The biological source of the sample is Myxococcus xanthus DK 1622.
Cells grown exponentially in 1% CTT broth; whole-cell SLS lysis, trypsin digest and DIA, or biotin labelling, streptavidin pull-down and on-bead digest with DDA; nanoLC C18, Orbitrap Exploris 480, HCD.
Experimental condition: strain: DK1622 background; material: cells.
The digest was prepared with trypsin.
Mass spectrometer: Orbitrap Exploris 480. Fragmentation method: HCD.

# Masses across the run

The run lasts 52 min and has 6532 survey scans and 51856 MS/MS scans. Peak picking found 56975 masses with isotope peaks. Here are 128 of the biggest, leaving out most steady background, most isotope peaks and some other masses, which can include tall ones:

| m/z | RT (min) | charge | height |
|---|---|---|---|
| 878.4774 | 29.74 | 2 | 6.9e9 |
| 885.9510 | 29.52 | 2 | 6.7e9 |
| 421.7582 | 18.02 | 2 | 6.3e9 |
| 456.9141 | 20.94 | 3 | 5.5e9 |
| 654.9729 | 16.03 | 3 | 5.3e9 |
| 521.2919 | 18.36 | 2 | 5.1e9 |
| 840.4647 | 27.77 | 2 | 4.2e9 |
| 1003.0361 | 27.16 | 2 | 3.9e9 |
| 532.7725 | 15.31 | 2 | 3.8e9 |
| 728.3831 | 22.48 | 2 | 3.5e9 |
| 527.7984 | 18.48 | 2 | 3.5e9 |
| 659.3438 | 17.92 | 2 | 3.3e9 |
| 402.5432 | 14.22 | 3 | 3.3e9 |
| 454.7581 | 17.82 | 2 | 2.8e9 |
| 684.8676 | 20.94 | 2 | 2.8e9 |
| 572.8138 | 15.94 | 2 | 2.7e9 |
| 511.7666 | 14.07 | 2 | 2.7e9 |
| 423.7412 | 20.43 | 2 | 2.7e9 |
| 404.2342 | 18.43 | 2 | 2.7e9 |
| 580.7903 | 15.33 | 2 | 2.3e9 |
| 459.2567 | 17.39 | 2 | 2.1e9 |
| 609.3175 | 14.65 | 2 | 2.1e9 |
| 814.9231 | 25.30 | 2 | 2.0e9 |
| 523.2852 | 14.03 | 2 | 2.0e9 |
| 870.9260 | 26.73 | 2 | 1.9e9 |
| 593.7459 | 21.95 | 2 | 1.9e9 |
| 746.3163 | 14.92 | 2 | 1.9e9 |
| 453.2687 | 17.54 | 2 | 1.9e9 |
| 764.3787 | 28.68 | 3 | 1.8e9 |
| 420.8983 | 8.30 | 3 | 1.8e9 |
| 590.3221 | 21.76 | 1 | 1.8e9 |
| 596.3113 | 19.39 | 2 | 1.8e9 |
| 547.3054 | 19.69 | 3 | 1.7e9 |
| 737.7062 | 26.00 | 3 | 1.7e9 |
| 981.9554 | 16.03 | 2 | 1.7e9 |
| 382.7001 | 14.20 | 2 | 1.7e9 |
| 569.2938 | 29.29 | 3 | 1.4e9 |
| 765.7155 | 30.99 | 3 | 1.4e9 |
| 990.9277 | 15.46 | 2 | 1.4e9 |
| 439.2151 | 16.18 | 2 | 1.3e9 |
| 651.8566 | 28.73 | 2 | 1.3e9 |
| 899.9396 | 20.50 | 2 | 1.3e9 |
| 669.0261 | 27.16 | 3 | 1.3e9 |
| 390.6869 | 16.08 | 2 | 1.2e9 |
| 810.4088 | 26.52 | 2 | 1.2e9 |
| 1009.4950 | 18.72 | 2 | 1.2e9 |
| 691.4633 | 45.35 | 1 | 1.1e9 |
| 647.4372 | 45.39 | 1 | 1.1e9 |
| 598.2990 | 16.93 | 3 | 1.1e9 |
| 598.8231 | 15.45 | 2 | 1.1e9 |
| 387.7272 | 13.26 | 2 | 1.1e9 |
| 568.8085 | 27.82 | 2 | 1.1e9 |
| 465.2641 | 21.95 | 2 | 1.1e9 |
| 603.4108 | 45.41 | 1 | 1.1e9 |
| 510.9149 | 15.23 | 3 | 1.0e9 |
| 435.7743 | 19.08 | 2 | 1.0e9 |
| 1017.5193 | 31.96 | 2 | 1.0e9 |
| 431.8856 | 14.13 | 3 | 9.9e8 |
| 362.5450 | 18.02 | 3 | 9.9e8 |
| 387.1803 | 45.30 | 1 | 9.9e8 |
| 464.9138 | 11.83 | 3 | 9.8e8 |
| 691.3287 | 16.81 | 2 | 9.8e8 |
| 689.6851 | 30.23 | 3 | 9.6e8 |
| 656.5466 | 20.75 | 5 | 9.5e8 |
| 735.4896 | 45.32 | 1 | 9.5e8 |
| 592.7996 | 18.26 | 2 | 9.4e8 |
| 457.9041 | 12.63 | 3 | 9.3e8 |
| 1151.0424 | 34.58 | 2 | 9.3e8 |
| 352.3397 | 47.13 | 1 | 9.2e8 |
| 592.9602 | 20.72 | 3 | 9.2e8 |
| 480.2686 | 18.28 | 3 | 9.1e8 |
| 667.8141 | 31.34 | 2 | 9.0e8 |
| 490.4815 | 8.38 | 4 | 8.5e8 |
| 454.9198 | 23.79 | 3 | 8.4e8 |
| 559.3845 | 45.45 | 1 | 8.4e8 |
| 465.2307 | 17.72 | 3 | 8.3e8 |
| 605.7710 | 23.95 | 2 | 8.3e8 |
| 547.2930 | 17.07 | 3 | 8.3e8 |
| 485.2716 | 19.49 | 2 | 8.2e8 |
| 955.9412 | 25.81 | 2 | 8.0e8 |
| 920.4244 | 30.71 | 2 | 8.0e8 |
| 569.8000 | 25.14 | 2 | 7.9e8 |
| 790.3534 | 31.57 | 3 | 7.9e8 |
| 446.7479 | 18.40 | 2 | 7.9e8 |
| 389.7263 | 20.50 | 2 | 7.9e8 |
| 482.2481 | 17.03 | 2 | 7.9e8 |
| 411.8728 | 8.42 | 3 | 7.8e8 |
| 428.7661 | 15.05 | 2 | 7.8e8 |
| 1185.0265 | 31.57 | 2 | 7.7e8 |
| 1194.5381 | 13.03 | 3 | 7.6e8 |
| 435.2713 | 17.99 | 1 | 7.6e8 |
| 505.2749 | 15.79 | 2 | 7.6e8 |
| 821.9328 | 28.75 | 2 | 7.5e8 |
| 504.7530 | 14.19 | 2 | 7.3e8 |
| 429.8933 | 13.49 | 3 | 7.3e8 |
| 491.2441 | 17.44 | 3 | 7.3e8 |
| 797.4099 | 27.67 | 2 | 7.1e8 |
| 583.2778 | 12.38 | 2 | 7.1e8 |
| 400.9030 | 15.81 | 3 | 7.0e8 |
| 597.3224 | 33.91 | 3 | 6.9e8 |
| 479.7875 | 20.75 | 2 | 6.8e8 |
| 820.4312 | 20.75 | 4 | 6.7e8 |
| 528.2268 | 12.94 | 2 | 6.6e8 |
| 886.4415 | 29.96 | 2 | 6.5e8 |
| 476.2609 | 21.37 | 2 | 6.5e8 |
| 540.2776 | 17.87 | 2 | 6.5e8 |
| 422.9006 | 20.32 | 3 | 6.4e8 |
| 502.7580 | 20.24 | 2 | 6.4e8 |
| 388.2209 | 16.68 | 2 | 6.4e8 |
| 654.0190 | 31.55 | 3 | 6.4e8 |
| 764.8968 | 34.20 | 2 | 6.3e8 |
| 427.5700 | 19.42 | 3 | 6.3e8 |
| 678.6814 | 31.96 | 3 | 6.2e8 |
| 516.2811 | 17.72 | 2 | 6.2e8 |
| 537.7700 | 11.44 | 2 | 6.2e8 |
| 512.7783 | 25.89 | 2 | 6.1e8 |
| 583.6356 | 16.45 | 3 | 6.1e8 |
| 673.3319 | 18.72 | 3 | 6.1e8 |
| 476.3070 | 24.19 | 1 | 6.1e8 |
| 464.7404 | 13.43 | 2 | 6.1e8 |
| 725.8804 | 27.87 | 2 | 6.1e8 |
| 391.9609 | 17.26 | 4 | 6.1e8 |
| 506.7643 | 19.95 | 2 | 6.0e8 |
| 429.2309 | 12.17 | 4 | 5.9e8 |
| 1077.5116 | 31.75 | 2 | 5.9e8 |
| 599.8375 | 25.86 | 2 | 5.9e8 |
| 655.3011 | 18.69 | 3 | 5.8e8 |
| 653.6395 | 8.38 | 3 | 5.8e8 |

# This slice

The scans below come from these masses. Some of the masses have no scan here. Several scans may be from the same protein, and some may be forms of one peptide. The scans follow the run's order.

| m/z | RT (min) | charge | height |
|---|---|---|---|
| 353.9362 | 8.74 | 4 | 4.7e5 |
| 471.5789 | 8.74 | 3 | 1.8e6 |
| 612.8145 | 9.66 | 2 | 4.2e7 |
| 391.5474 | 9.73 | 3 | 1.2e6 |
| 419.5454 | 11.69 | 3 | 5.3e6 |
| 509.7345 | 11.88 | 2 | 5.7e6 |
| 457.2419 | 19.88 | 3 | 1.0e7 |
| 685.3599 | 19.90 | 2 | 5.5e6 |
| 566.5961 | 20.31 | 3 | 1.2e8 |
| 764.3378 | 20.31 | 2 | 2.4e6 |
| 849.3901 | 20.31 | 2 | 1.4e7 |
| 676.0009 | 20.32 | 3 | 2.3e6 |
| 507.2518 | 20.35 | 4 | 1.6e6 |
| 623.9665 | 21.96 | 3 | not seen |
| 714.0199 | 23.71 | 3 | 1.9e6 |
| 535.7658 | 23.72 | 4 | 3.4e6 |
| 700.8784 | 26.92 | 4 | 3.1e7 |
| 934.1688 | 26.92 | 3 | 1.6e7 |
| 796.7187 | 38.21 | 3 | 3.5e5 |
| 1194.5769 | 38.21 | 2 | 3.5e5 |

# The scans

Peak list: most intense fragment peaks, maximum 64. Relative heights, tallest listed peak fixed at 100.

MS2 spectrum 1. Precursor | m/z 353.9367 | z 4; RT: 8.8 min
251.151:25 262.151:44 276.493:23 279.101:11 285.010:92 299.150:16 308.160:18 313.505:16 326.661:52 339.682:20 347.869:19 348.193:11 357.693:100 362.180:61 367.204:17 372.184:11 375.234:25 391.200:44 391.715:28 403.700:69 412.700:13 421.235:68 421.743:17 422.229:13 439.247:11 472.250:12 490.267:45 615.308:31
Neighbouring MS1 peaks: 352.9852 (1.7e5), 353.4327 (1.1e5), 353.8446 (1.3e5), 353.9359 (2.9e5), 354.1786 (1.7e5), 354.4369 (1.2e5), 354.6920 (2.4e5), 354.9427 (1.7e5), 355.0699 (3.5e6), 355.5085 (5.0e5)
Best match: RAGHTEATVDLSR (confidence 99%)
Protein: 3,4-dihydroxy-2-butanone 4-phosphate synthase (ribBA, Q1D6W6)
Fragment annotation: 262.151 [y2], 326.661 [b6²⁺], 362.180 [b7²⁺], 375.234 [y3], 403.700 [b8-H2O²⁺], 412.700 [b8²⁺], 422.229 [b4], 472.250 [y4-H2O], 490.267 [y4]

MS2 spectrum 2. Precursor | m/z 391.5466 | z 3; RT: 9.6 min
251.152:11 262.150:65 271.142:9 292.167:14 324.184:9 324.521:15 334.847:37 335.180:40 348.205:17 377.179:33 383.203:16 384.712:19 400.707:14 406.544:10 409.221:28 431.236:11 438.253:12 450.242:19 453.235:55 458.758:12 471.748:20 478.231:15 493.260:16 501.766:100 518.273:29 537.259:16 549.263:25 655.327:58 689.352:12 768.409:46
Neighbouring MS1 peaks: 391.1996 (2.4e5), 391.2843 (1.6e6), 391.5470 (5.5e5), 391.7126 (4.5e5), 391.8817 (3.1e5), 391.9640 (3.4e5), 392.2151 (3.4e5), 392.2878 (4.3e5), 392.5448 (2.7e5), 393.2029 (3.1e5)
Best match: GIPHLHSQQR (confidence 99%)
Protein: Chaperone protein DnaJ (dnaJ, Q1DEA7)
Fragment annotation: 251.152 [internal-HL], 334.847 [y8³⁺], 335.180 [y8³⁺+i], 348.205 [internal-IPH], 384.712 [y6²⁺], 431.236 [y3], 453.235 [y7²⁺], 493.260 [y8-NH3²⁺], 501.766 [y8²⁺], 518.273 [y4], 655.327 [y5], 768.409 [y6]

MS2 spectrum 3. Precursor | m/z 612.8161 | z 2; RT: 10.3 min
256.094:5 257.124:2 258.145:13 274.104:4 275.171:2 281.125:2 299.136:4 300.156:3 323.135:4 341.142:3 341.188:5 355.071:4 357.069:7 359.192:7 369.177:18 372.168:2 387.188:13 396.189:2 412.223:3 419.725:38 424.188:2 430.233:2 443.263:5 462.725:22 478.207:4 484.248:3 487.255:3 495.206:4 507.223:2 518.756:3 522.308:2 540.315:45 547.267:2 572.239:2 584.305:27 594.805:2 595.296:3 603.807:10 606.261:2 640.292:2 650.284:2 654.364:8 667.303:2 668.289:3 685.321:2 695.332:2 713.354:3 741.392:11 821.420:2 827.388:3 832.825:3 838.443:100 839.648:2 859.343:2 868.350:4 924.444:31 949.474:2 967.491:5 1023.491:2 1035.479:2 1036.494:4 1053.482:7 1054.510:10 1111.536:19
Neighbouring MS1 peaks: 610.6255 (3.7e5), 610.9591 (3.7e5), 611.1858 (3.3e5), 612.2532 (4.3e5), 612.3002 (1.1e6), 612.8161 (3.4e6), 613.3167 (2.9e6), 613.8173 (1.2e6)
Best match: IGSEPSNPPAGAK (confidence 99%)
Protein: 2Fe-2S iron-sulfur cluster binding domain-containing protein (HNV28_23970, A0A7Y4ILJ2)
Fragment annotation: 256.094 [internal-GSE-H2O], 258.145 [b3], 274.104 [internal-GSE], 275.171 [y3], 281.125 [internal-PSN-H2O], 299.136 [internal-PSN], 359.192 [a4], 369.177 [b4-H2O], 387.188 [b4], 396.189 [internal-PSNP], 419.725 [y9²⁺], 443.263 [y5], 484.248 [b5], 518.756 [y11-H2O²⁺], 540.315 [y6], 547.267 [y12-H2O²⁺], 603.807 [prec-H2O²⁺], 654.364 [y7], 667.303 [b7-H2O], 668.289 [b7-NH3], 685.321 [b7], 741.392 [y8], 821.420 [y9-NH3], 838.443 [y9], 949.474 [y10-H2O], 967.491 [y10], 1036.494 [y11-H2O], 1054.510 [y11], 1111.536 [y12]
Likely co-fragmented peptide: AVEPNEPGPGEK (2+), giving 300.156 [b3], 430.233 [y4], 487.255 [y5], 584.305 [y6], 640.292 [b6], 827.388 [y8], 924.444 [y9], 1053.482 [y10]

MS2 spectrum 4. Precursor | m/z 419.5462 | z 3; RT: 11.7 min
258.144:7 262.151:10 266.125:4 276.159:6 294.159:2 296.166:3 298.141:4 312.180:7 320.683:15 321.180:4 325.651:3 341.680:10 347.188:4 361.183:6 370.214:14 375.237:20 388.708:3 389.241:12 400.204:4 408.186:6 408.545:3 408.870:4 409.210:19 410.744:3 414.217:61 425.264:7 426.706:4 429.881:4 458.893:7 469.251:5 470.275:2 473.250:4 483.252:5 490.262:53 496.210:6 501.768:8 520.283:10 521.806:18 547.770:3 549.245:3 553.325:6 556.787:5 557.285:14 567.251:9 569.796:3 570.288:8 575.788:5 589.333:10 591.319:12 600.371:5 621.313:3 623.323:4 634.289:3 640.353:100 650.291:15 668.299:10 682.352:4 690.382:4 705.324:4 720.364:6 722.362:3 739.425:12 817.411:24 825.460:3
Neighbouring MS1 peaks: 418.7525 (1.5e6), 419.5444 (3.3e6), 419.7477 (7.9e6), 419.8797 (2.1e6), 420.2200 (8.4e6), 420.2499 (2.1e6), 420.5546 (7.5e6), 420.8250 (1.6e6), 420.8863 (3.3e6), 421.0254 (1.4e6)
Compared with scan 1, this peptide measures about 156.10 Da lighter. Recurring here: scan 1's y2, y3 and y4. Moved by the same mass: that scan's b4 to 266.125 (b3 here).
Best match: AGHTEATVDLSR (confidence 99%)
Protein: 3,4-dihydroxy-2-butanone 4-phosphate synthase (ribBA, Q1D6W6)
Fragment annotation: 262.151 [y2], 266.125 [b3], 325.651 [b7-H2O²⁺], 375.237 [y3], 490.262 [y4], 496.210 [b5], 549.245 [b6-H2O], 567.251 [b6], 589.333 [y5], 650.291 [b7-H2O], 668.299 [b7], 690.382 [y6]
Likely co-fragmented peptide: QQGKPEAMLEK (3+), giving 389.241 [y3], 520.283 [y4], 591.319 [y5], 720.364 [y6], 817.411 [y7]

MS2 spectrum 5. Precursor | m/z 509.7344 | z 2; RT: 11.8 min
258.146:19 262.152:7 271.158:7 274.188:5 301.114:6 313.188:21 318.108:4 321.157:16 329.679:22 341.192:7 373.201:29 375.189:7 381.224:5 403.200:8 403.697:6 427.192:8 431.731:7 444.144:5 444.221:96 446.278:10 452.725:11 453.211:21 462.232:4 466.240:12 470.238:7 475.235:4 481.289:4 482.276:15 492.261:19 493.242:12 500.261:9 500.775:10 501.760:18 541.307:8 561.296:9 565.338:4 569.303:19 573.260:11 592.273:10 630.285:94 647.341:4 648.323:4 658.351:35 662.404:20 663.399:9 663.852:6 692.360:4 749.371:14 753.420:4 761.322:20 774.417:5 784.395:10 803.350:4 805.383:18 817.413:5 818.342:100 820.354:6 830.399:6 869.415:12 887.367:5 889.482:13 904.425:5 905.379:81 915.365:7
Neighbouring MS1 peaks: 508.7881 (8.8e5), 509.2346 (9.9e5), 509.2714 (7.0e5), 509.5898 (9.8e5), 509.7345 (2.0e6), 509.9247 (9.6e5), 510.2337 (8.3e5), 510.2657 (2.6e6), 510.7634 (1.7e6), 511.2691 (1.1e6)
Best match: LSGMGEPGDR (confidence 99%)
Protein: Chaperone protein DnaJ (dnaJ, Q1DEA7)
Fragment annotation: 258.146 [b3], 427.192 [y4-NH3], 444.221 [y4], 573.260 [y5], 630.285 [y6], 761.322 [y7], 818.342 [y8], 887.367 [y9-H2O], 905.379 [y9]

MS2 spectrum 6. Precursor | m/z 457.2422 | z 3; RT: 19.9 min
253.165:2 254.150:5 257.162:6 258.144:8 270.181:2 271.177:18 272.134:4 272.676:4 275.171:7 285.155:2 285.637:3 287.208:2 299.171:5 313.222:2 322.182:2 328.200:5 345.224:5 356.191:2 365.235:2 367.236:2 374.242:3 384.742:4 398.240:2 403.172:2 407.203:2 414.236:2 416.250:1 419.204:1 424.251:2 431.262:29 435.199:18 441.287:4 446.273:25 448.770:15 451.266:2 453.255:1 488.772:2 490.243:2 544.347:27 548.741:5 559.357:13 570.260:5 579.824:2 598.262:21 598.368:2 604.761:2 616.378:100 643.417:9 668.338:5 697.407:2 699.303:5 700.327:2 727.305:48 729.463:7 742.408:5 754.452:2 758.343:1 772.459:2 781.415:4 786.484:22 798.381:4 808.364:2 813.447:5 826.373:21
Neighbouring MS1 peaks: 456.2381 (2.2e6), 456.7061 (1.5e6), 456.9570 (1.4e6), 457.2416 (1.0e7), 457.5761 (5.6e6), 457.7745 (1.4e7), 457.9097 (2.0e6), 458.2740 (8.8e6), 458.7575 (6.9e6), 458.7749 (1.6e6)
Best match: RDYYEVLGVQK (confidence 99%)
Protein: Chaperone protein DnaJ (dnaJ, Q1DEA7)
Fragment annotation: 257.162 [y2-H2O], 258.144 [y2-NH3], 270.181 [internal-VLG], 272.134 [b2], 272.676 [y5²⁺], 275.171 [y2], 285.155 [internal-GVQ], 374.242 [y3], 398.240 [internal-LGVQ], 407.203 [a3], 414.236 [y4-NH3], 431.262 [y4], 435.199 [b3], 544.347 [y5], 598.262 [b4], 643.417 [y6], 727.305 [b5], 754.452 [y7-H2O], 772.459 [y7], 798.381 [a6], 808.364 [b6-H2O], 826.373 [b6]
Likely co-fragmented peptide: GAGLGLTVAR (2+), giving 299.171 [b4], 345.224 [y3], 356.191 [b5], 446.273 [y4], 559.357 [y5], 616.378 [y6], 729.463 [y7], 786.484 [y8]

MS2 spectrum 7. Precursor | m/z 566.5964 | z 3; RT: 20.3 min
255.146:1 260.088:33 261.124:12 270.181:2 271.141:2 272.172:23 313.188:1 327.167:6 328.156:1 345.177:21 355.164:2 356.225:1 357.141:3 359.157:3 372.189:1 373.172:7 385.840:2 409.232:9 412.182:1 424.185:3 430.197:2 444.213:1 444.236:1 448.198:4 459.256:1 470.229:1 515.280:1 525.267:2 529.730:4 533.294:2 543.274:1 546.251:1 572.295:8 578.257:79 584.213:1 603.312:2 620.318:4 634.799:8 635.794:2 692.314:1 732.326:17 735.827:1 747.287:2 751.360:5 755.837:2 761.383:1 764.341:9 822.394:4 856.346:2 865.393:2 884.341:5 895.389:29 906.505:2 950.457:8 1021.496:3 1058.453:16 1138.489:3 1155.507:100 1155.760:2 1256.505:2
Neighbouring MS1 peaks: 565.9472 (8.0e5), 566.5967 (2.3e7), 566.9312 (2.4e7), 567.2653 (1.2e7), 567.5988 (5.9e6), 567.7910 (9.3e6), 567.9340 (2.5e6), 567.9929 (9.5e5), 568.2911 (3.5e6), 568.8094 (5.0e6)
Best match: AVGSDIPYYC[Carbamidomethyl]YHPR (confidence 99%)
Protein: 2Fe-2S iron-sulfur cluster binding domain-containing protein (HNV28_23970, A0A7Y4ILJ2)
Fragment annotation: 255.146 [y2-NH3], 260.088 [internal-GSD], 261.124 [internal-PY], 272.172 [y2], 359.157 [internal-VGSD], 373.172 [internal-GSDI], 409.232 [y3], 412.182 [b5-H2O], 424.185 [internal-PYY], 430.197 [b5], 448.198 [y6²⁺], 515.280 [a6], 525.267 [b6-H2O], 529.730 [y7²⁺], 543.274 [b6], 572.295 [y4], 578.257 [y8²⁺], 634.799 [y9²⁺], 692.314 [y10²⁺], 732.326 [y5], 735.827 [y11²⁺], 747.287 [internal-PYYC[Carbamidomethyl]Y], 764.341 [y12²⁺], 884.341 [internal-PYYC[Carbamidomethyl]YH], 895.389 [y6], 1058.453 [y7], 1138.489 [y8-NH3], 1155.507 [y8]

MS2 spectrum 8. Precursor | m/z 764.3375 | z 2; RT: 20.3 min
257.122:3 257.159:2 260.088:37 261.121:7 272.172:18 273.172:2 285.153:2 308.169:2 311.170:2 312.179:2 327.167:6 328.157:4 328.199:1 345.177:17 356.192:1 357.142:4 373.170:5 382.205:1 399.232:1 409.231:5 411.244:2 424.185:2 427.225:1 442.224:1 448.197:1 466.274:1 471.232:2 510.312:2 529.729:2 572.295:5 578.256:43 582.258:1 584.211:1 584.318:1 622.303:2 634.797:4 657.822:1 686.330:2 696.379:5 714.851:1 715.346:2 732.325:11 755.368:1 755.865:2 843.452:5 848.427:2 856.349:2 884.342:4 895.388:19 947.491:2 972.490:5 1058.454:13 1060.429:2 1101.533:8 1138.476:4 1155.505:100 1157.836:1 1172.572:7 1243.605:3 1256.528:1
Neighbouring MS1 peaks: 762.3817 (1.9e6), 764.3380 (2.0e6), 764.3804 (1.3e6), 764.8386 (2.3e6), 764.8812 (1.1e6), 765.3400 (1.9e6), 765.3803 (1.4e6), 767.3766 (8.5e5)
Compared with scan 7, this peptide measures about 170.11 Da lighter. The two peak together, so the shorter may have broken off the longer in the ion source. Shared peaks include scan 7's y5, y6, y6²⁺, y7, y7²⁺, y8, y8²⁺ and y9²⁺. Shifted by that mass: that scan's b5 to 260.088 (b3 here), b6 to 373.170 (b4 here).
Best match: GSDIPYYC[Carbamidomethyl]YHPR (confidence 99%)
Protein: 2Fe-2S iron-sulfur cluster binding domain-containing protein (HNV28_23970, A0A7Y4ILJ2)
Fragment annotation: 260.088 [b3], 261.121 [internal-PY], 272.172 [y2], 345.177 [a4], 373.170 [b4], 409.231 [y3], 424.185 [internal-PYY], 448.197 [y6²⁺], 529.729 [y7²⁺], 572.295 [y4], 578.256 [y8²⁺], 634.797 [y9²⁺], 732.325 [y5], 884.342 [internal-PYYC[Carbamidomethyl]YH], 895.388 [y6], 1058.454 [y7], 1138.476 [y8-NH3], 1155.505 [y8]

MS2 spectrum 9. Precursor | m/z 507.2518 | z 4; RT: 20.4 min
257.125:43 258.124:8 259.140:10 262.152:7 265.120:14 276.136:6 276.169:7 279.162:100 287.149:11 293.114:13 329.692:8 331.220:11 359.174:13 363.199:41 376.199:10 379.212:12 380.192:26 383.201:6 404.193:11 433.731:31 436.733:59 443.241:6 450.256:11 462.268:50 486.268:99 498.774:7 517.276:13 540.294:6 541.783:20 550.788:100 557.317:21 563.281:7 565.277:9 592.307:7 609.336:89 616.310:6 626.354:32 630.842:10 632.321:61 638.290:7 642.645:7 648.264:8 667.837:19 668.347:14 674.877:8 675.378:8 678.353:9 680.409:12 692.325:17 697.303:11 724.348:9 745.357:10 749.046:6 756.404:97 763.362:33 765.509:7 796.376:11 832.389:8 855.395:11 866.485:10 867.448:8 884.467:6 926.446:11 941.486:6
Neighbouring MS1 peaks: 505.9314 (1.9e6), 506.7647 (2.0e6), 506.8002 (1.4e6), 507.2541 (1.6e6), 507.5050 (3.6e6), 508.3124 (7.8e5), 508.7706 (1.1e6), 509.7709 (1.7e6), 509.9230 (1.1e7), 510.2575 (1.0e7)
Best match: FKEASEAYEVLSDPERR (confidence 99%)
Protein: Chaperone protein DnaJ (dnaJ, Q1DEA7)
Fragment annotation: 265.120 [internal-YE-CO], 276.169 [b2], 279.162 [y4²⁺], 293.114 [internal-YE], 331.220 [y2], 380.192 [y6²⁺], 383.201 [internal-PER], 436.733 [y7²⁺], 443.241 [y3-NH3], 486.268 [y8²⁺], 540.294 [y4-NH3], 541.783 [y9-H2O²⁺], 550.788 [y9²⁺], 557.317 [y4], 563.281 [b5], 632.321 [y10²⁺], 667.837 [y11²⁺], 692.325 [b6], 745.357 [b7-H2O], 763.362 [b7], 926.446 [b16²⁺]
Likely co-fragmented peptide: AGQFFVTSR (2+), giving 257.125 [b3], 262.152 [y2], 363.199 [y3], 404.193 [b4], 462.268 [y4], 609.336 [y5], 756.404 [y6], 884.467 [y7], 941.486 [y8]

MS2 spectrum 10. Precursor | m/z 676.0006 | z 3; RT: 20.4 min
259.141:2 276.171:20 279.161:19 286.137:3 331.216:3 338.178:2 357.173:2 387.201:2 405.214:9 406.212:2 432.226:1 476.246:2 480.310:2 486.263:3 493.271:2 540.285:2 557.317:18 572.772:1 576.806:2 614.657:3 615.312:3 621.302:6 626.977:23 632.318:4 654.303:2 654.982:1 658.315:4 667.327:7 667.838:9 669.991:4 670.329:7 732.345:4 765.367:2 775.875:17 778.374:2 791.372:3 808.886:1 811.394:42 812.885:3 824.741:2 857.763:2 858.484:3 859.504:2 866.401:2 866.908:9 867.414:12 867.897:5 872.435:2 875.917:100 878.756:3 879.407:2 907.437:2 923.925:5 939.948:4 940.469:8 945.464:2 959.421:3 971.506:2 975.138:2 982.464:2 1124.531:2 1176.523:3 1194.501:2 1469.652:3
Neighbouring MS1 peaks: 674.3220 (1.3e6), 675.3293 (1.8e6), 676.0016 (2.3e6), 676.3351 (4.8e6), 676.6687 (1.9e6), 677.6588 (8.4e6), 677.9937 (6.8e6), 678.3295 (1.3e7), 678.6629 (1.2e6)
The same neutral mass as scan 9, in a different charge state and at about the same time. Shared peaks include that scan's b2, y2, y4, y4²⁺, y8²⁺, y10²⁺ and y11²⁺.
Best match: FKEASEAYEVLSDPERR (confidence 99%)
Protein: Chaperone protein DnaJ (dnaJ, Q1DEA7)
Fragment annotation: 259.141 [b2-NH3], 276.171 [b2], 279.161 [y4²⁺], 331.216 [y2], 387.201 [b3-H2O], 405.214 [b3], 476.246 [b4], 486.263 [y8²⁺], 540.285 [y4-NH3], 557.317 [y4], 626.977 [y16³⁺], 632.318 [y10²⁺], 667.838 [y11²⁺], 669.991 [prec-H2O³⁺], 670.329 [prec-NH3³⁺], 775.875 [y13²⁺], 811.394 [y14²⁺], 866.908 [y15-H2O²⁺], 867.414 [y15-NH3²⁺], 875.917 [y15²⁺], 939.948 [y16²⁺]

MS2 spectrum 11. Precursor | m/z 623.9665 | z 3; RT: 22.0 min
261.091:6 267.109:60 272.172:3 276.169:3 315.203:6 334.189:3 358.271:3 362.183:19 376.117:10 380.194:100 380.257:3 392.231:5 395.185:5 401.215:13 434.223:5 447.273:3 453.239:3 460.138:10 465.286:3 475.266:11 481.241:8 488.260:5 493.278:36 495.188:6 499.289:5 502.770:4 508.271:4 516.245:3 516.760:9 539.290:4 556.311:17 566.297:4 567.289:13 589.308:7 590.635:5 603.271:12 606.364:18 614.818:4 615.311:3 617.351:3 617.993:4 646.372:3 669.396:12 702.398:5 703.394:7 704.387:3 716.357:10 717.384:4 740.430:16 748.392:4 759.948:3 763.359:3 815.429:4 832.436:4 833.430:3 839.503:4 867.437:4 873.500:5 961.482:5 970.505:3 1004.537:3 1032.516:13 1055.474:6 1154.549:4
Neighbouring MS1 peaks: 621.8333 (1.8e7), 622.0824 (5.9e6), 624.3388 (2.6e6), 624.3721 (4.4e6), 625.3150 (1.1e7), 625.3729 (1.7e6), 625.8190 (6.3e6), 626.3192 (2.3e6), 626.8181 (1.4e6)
Relative to scan 9, the neutral mass is about 156.10 Da lighter. Recurring here: scan 9's b2 and b7. Moved by the same mass: that scan's y4 to 401.215 (y3 here).
Best match: FKEASEAYEVLSDPER (confidence 90%)
Protein: Chaperone protein DnaJ (dnaJ, Q1DEA7)
Fragment annotation: 276.169 [b2], 401.215 [y3], 516.245 [y4], 603.271 [y5], 716.357 [y6], 763.359 [b7], 815.429 [y7], 1055.474 [b9], 1154.549 [b10]
Likely co-fragmented peptide: GAPHVLAADEAVAIGPSPAK (3+), giving 315.203 [y3], 499.289 [y5], 556.311 [y6], 646.372 [b7], 669.396 [y7], 740.430 [y8], 832.436 [b9], 839.503 [y9], 1032.516 [b11]

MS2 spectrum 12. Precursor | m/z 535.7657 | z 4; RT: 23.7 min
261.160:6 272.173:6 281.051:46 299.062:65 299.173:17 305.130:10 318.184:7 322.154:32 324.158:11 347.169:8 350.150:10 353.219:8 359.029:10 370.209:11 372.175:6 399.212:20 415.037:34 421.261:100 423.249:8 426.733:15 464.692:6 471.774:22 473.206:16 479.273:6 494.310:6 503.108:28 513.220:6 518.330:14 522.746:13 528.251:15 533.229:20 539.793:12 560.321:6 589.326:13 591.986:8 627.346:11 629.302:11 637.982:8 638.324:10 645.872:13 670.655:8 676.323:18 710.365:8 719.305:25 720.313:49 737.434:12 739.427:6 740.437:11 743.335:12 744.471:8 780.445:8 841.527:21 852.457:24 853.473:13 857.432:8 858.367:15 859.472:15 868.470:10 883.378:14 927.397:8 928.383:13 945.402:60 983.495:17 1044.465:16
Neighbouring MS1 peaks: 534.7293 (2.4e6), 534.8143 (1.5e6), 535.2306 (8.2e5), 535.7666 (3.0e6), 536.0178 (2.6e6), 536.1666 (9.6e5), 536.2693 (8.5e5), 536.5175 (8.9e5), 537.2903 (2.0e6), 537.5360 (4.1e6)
Best match: LDELRLPQMVSDNTESHR (confidence 99%)
Protein: 3,4-dihydroxy-2-butanone 4-phosphate synthase (ribBA, Q1D6W6)
Fragment annotation: 372.175 [y6²⁺], 399.212 [y3], 464.692 [y8-NH3²⁺], 473.206 [y8²⁺], 522.746 [y9²⁺], 528.251 [y4], 539.793 [b9-H2O²⁺], 589.326 [b10-H2O²⁺], 627.346 [b5], 629.302 [y5], 637.982 [y16³⁺], 676.323 [y17³⁺], 740.437 [b6], 743.335 [y6], 858.367 [y7], 927.397 [y8-H2O], 928.383 [y8-NH3], 945.402 [y8], 1044.465 [y9]

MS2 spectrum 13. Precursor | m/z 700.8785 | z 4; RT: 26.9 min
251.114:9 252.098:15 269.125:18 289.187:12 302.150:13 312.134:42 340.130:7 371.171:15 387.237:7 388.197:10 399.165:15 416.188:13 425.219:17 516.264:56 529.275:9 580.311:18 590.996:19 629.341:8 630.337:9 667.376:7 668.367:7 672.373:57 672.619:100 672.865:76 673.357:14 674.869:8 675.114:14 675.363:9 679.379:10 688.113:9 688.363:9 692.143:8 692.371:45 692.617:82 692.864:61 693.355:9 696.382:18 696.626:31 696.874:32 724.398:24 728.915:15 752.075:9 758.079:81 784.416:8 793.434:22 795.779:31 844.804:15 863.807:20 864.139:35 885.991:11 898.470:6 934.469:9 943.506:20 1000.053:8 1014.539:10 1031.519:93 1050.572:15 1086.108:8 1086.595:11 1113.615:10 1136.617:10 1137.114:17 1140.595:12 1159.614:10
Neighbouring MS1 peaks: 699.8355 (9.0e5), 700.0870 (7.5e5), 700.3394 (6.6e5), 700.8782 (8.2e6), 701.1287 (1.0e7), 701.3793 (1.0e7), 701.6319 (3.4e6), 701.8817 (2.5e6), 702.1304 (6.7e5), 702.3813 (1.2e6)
Best match: NPGFITATIDGKEVVVKPGTNMIEAAK (confidence 99%)
Protein: 2Fe-2S iron-sulfur cluster binding domain-containing protein (HNV28_23970, A0A7Y4ILJ2)
Fragment annotation: 251.114 [b3-H2O], 252.098 [b3-NH3], 269.125 [b3], 289.187 [y3], 302.150 [internal-PGF], 388.197 [a4], 399.165 [b4-NH3], 416.188 [b4], 516.264 [y10²⁺], 529.275 [b5], 580.311 [y11²⁺], 590.996 [y17³⁺], 629.341 [y18³⁺], 679.379 [y13²⁺], 696.382 [prec-H2O⁴⁺], 696.626 [prec-NH3⁴⁺], 696.874 [prec-NH3⁴⁺+i], 724.398 [y21³⁺], 728.915 [y14²⁺], 758.079 [y22³⁺], 793.434 [y15²⁺], 795.779 [y23³⁺], 844.804 [y24³⁺], 863.807 [y25³⁺], 864.139 [y25³⁺+i], 885.991 [y17²⁺], 898.470 [b9-NH3], 934.469 [y9], 943.506 [y18²⁺], 1000.053 [y19²⁺], 1031.519 [y10], 1050.572 [y20²⁺], 1136.617 [y22²⁺], 1137.114 [y22²⁺+i], 1159.614 [y11]

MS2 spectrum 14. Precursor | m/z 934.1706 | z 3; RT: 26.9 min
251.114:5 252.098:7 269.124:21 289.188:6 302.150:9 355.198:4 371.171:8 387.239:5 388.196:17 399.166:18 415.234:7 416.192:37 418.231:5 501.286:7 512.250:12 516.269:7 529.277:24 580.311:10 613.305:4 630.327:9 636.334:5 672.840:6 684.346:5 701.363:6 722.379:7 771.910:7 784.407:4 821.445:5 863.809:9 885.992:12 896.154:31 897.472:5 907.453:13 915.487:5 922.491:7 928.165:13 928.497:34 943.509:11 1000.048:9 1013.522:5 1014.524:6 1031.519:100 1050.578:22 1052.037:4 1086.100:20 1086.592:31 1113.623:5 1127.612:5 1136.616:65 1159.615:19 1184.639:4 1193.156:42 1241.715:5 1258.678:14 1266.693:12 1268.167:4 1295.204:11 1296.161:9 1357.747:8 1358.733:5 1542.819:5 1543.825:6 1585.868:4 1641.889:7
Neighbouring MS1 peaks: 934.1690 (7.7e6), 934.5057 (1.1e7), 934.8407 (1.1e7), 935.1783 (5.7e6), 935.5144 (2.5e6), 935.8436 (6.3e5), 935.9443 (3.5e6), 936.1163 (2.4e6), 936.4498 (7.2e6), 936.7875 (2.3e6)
Same neutral mass as scan 13, at another charge and at about the same time. Shared peaks include that scan's y11, y11²⁺, y17²⁺, y18²⁺, y19²⁺, y20²⁺, y22²⁺ and y25³⁺.
Best match: NPGFITATIDGKEVVVKPGTNMIEAAK (confidence 99%)
Protein: 2Fe-2S iron-sulfur cluster binding domain-containing protein (HNV28_23970, A0A7Y4ILJ2)
Fragment annotation: 251.114 [b3-H2O], 252.098 [b3-NH3], 269.124 [b3], 289.188 [y3], 302.150 [internal-PGF], 388.196 [a4], 399.166 [b4-NH3], 415.234 [internal-PGFI], 416.192 [b4], 418.231 [y4], 501.286 [a5], 512.250 [b5-NH3], 516.269 [y10²⁺], 529.277 [b5], 580.311 [y11²⁺], 613.305 [b6-NH3], 630.327 [b6], 672.840 [b13²⁺], 701.363 [b7], 722.379 [b14²⁺], 771.910 [b15²⁺], 784.407 [b8-H2O], 821.445 [b16²⁺], 863.809 [y25³⁺], 885.992 [y17²⁺], 896.154 [y26³⁺], 915.487 [b9], 928.165 [prec-H2O³⁺], 928.497 [prec-NH3³⁺], 943.509 [y18²⁺], 1000.048 [y19²⁺], 1031.519 [y10], 1050.578 [y20²⁺], 1086.100 [y21²⁺], 1086.592 [y21²⁺+i], 1127.612 [y22-H2O²⁺], 1136.616 [y22²⁺], 1159.615 [y11], 1184.639 [y23-NH3²⁺], 1193.156 [y23²⁺], 1258.678 [y12], 1266.693 [y24²⁺], 1295.204 [y25²⁺], 1357.747 [y13], 1542.819 [b15], 1543.825 [b15+i], 1585.868 [y15], 1641.889 [b16]

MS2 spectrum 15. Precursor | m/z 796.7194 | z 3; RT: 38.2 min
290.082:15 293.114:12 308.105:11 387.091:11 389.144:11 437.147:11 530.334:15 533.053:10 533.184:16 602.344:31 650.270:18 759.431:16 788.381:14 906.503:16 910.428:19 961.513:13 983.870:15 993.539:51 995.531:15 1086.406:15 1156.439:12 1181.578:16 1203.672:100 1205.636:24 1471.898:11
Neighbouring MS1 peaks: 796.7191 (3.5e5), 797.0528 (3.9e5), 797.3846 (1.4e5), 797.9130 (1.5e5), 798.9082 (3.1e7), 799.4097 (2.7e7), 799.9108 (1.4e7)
Best match: EEYEVFC[Carbamidomethyl]EVPISFTQAALGAK (confidence 90%)
Protein: Chaperone protein DnaJ (dnaJ, Q1DEA7)
Fragment annotation: 290.082 [internal-C[Carbamidomethyl]E], 293.114 [internal-EY], 308.105 [internal-FC[Carbamidomethyl]], 437.147 [internal-FC[Carbamidomethyl]E], 530.334 [y6], 533.184 [b4-H2O], 602.344 [y12²⁺], 650.270 [b5], 759.431 [y8], 906.503 [y9], 993.539 [y10], 1086.406 [b8], 1203.672 [y12]

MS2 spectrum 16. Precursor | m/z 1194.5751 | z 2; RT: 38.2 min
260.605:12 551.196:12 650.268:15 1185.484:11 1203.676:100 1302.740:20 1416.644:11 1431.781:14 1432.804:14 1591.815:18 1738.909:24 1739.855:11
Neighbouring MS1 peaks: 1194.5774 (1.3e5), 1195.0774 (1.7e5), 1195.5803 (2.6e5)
Best match: EEYEVFC[Carbamidomethyl]EVPISFTQAALGAK (confidence 90%)
Protein: Chaperone protein DnaJ (dnaJ, Q1DEA7)
Fragment annotation: 551.196 [b4], 650.268 [b5], 1185.484 [b9], 1203.676 [y12], 1302.740 [y13], 1431.781 [y14], 1591.815 [y15], 1738.909 [y16]

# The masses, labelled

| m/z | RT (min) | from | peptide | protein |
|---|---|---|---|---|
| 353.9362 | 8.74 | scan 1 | RAGHTEATVDLSR | ribBA |
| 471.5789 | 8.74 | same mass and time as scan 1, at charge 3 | RAGHTEATVDLSR | ribBA |
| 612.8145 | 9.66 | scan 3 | IGSEPSNPPAGAK | 2Fe-2S iron-sulfur cluster binding domain-containing protein (A0A7Y4ILJ2) |
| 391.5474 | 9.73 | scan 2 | GIPHLHSQQR | dnaJ |
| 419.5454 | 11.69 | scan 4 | AGHTEATVDLSR | ribBA |
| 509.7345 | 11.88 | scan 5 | LSGMGEPGDR | dnaJ |
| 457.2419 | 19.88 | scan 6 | RDYYEVLGVQK | dnaJ |
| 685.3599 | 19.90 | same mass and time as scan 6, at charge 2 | RDYYEVLGVQK | dnaJ |
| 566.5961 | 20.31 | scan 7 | AVGSDIPYYC[Carbamidomethyl]YHPR | 2Fe-2S iron-sulfur cluster binding domain-containing protein (A0A7Y4ILJ2) |
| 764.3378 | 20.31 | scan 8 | GSDIPYYC[Carbamidomethyl]YHPR | 2Fe-2S iron-sulfur cluster binding domain-containing protein (A0A7Y4ILJ2) |
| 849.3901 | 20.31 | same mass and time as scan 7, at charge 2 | AVGSDIPYYC[Carbamidomethyl]YHPR | 2Fe-2S iron-sulfur cluster binding domain-containing protein (A0A7Y4ILJ2) |
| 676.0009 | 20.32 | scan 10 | FKEASEAYEVLSDPERR | dnaJ |
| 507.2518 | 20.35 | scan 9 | FKEASEAYEVLSDPERR | dnaJ |
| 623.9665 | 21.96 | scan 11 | FKEASEAYEVLSDPER | dnaJ |
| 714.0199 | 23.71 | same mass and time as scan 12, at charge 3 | LDELRLPQMVSDNTESHR | ribBA |
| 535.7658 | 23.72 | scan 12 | LDELRLPQMVSDNTESHR | ribBA |
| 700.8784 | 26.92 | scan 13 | NPGFITATIDGKEVVVKPGTNMIEAAK | 2Fe-2S iron-sulfur cluster binding domain-containing protein (A0A7Y4ILJ2) |
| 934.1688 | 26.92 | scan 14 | NPGFITATIDGKEVVVKPGTNMIEAAK | 2Fe-2S iron-sulfur cluster binding domain-containing protein (A0A7Y4ILJ2) |
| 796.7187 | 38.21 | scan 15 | EEYEVFC[Carbamidomethyl]EVPISFTQAALGAK | dnaJ |
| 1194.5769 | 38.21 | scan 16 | EEYEVFC[Carbamidomethyl]EVPISFTQAALGAK | dnaJ |

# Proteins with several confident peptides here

- Scans 1, 4 and 12: 3 peptides of 3,4-dihydroxy-2-butanone 4-phosphate synthase (ribBA, Q1D6W6). These scans cover residues 69-86 and 144-156 of its 373 residues.
- Scans 2, 5, 6, 9, 10, 11, 15 and 16: 6 peptides of Chaperone protein DnaJ (dnaJ, Q1DEA7). These scans cover residues 9-19, 52-68, 235-244, 266-286 and 316-325 of its 375 residues.
- Scans 3, 7, 8, 13 and 14: 4 peptides of 2Fe-2S iron-sulfur cluster binding domain-containing protein (HNV28_23970, A0A7Y4ILJ2). These scans cover residues 29-41 and 72-112 of its 626 residues.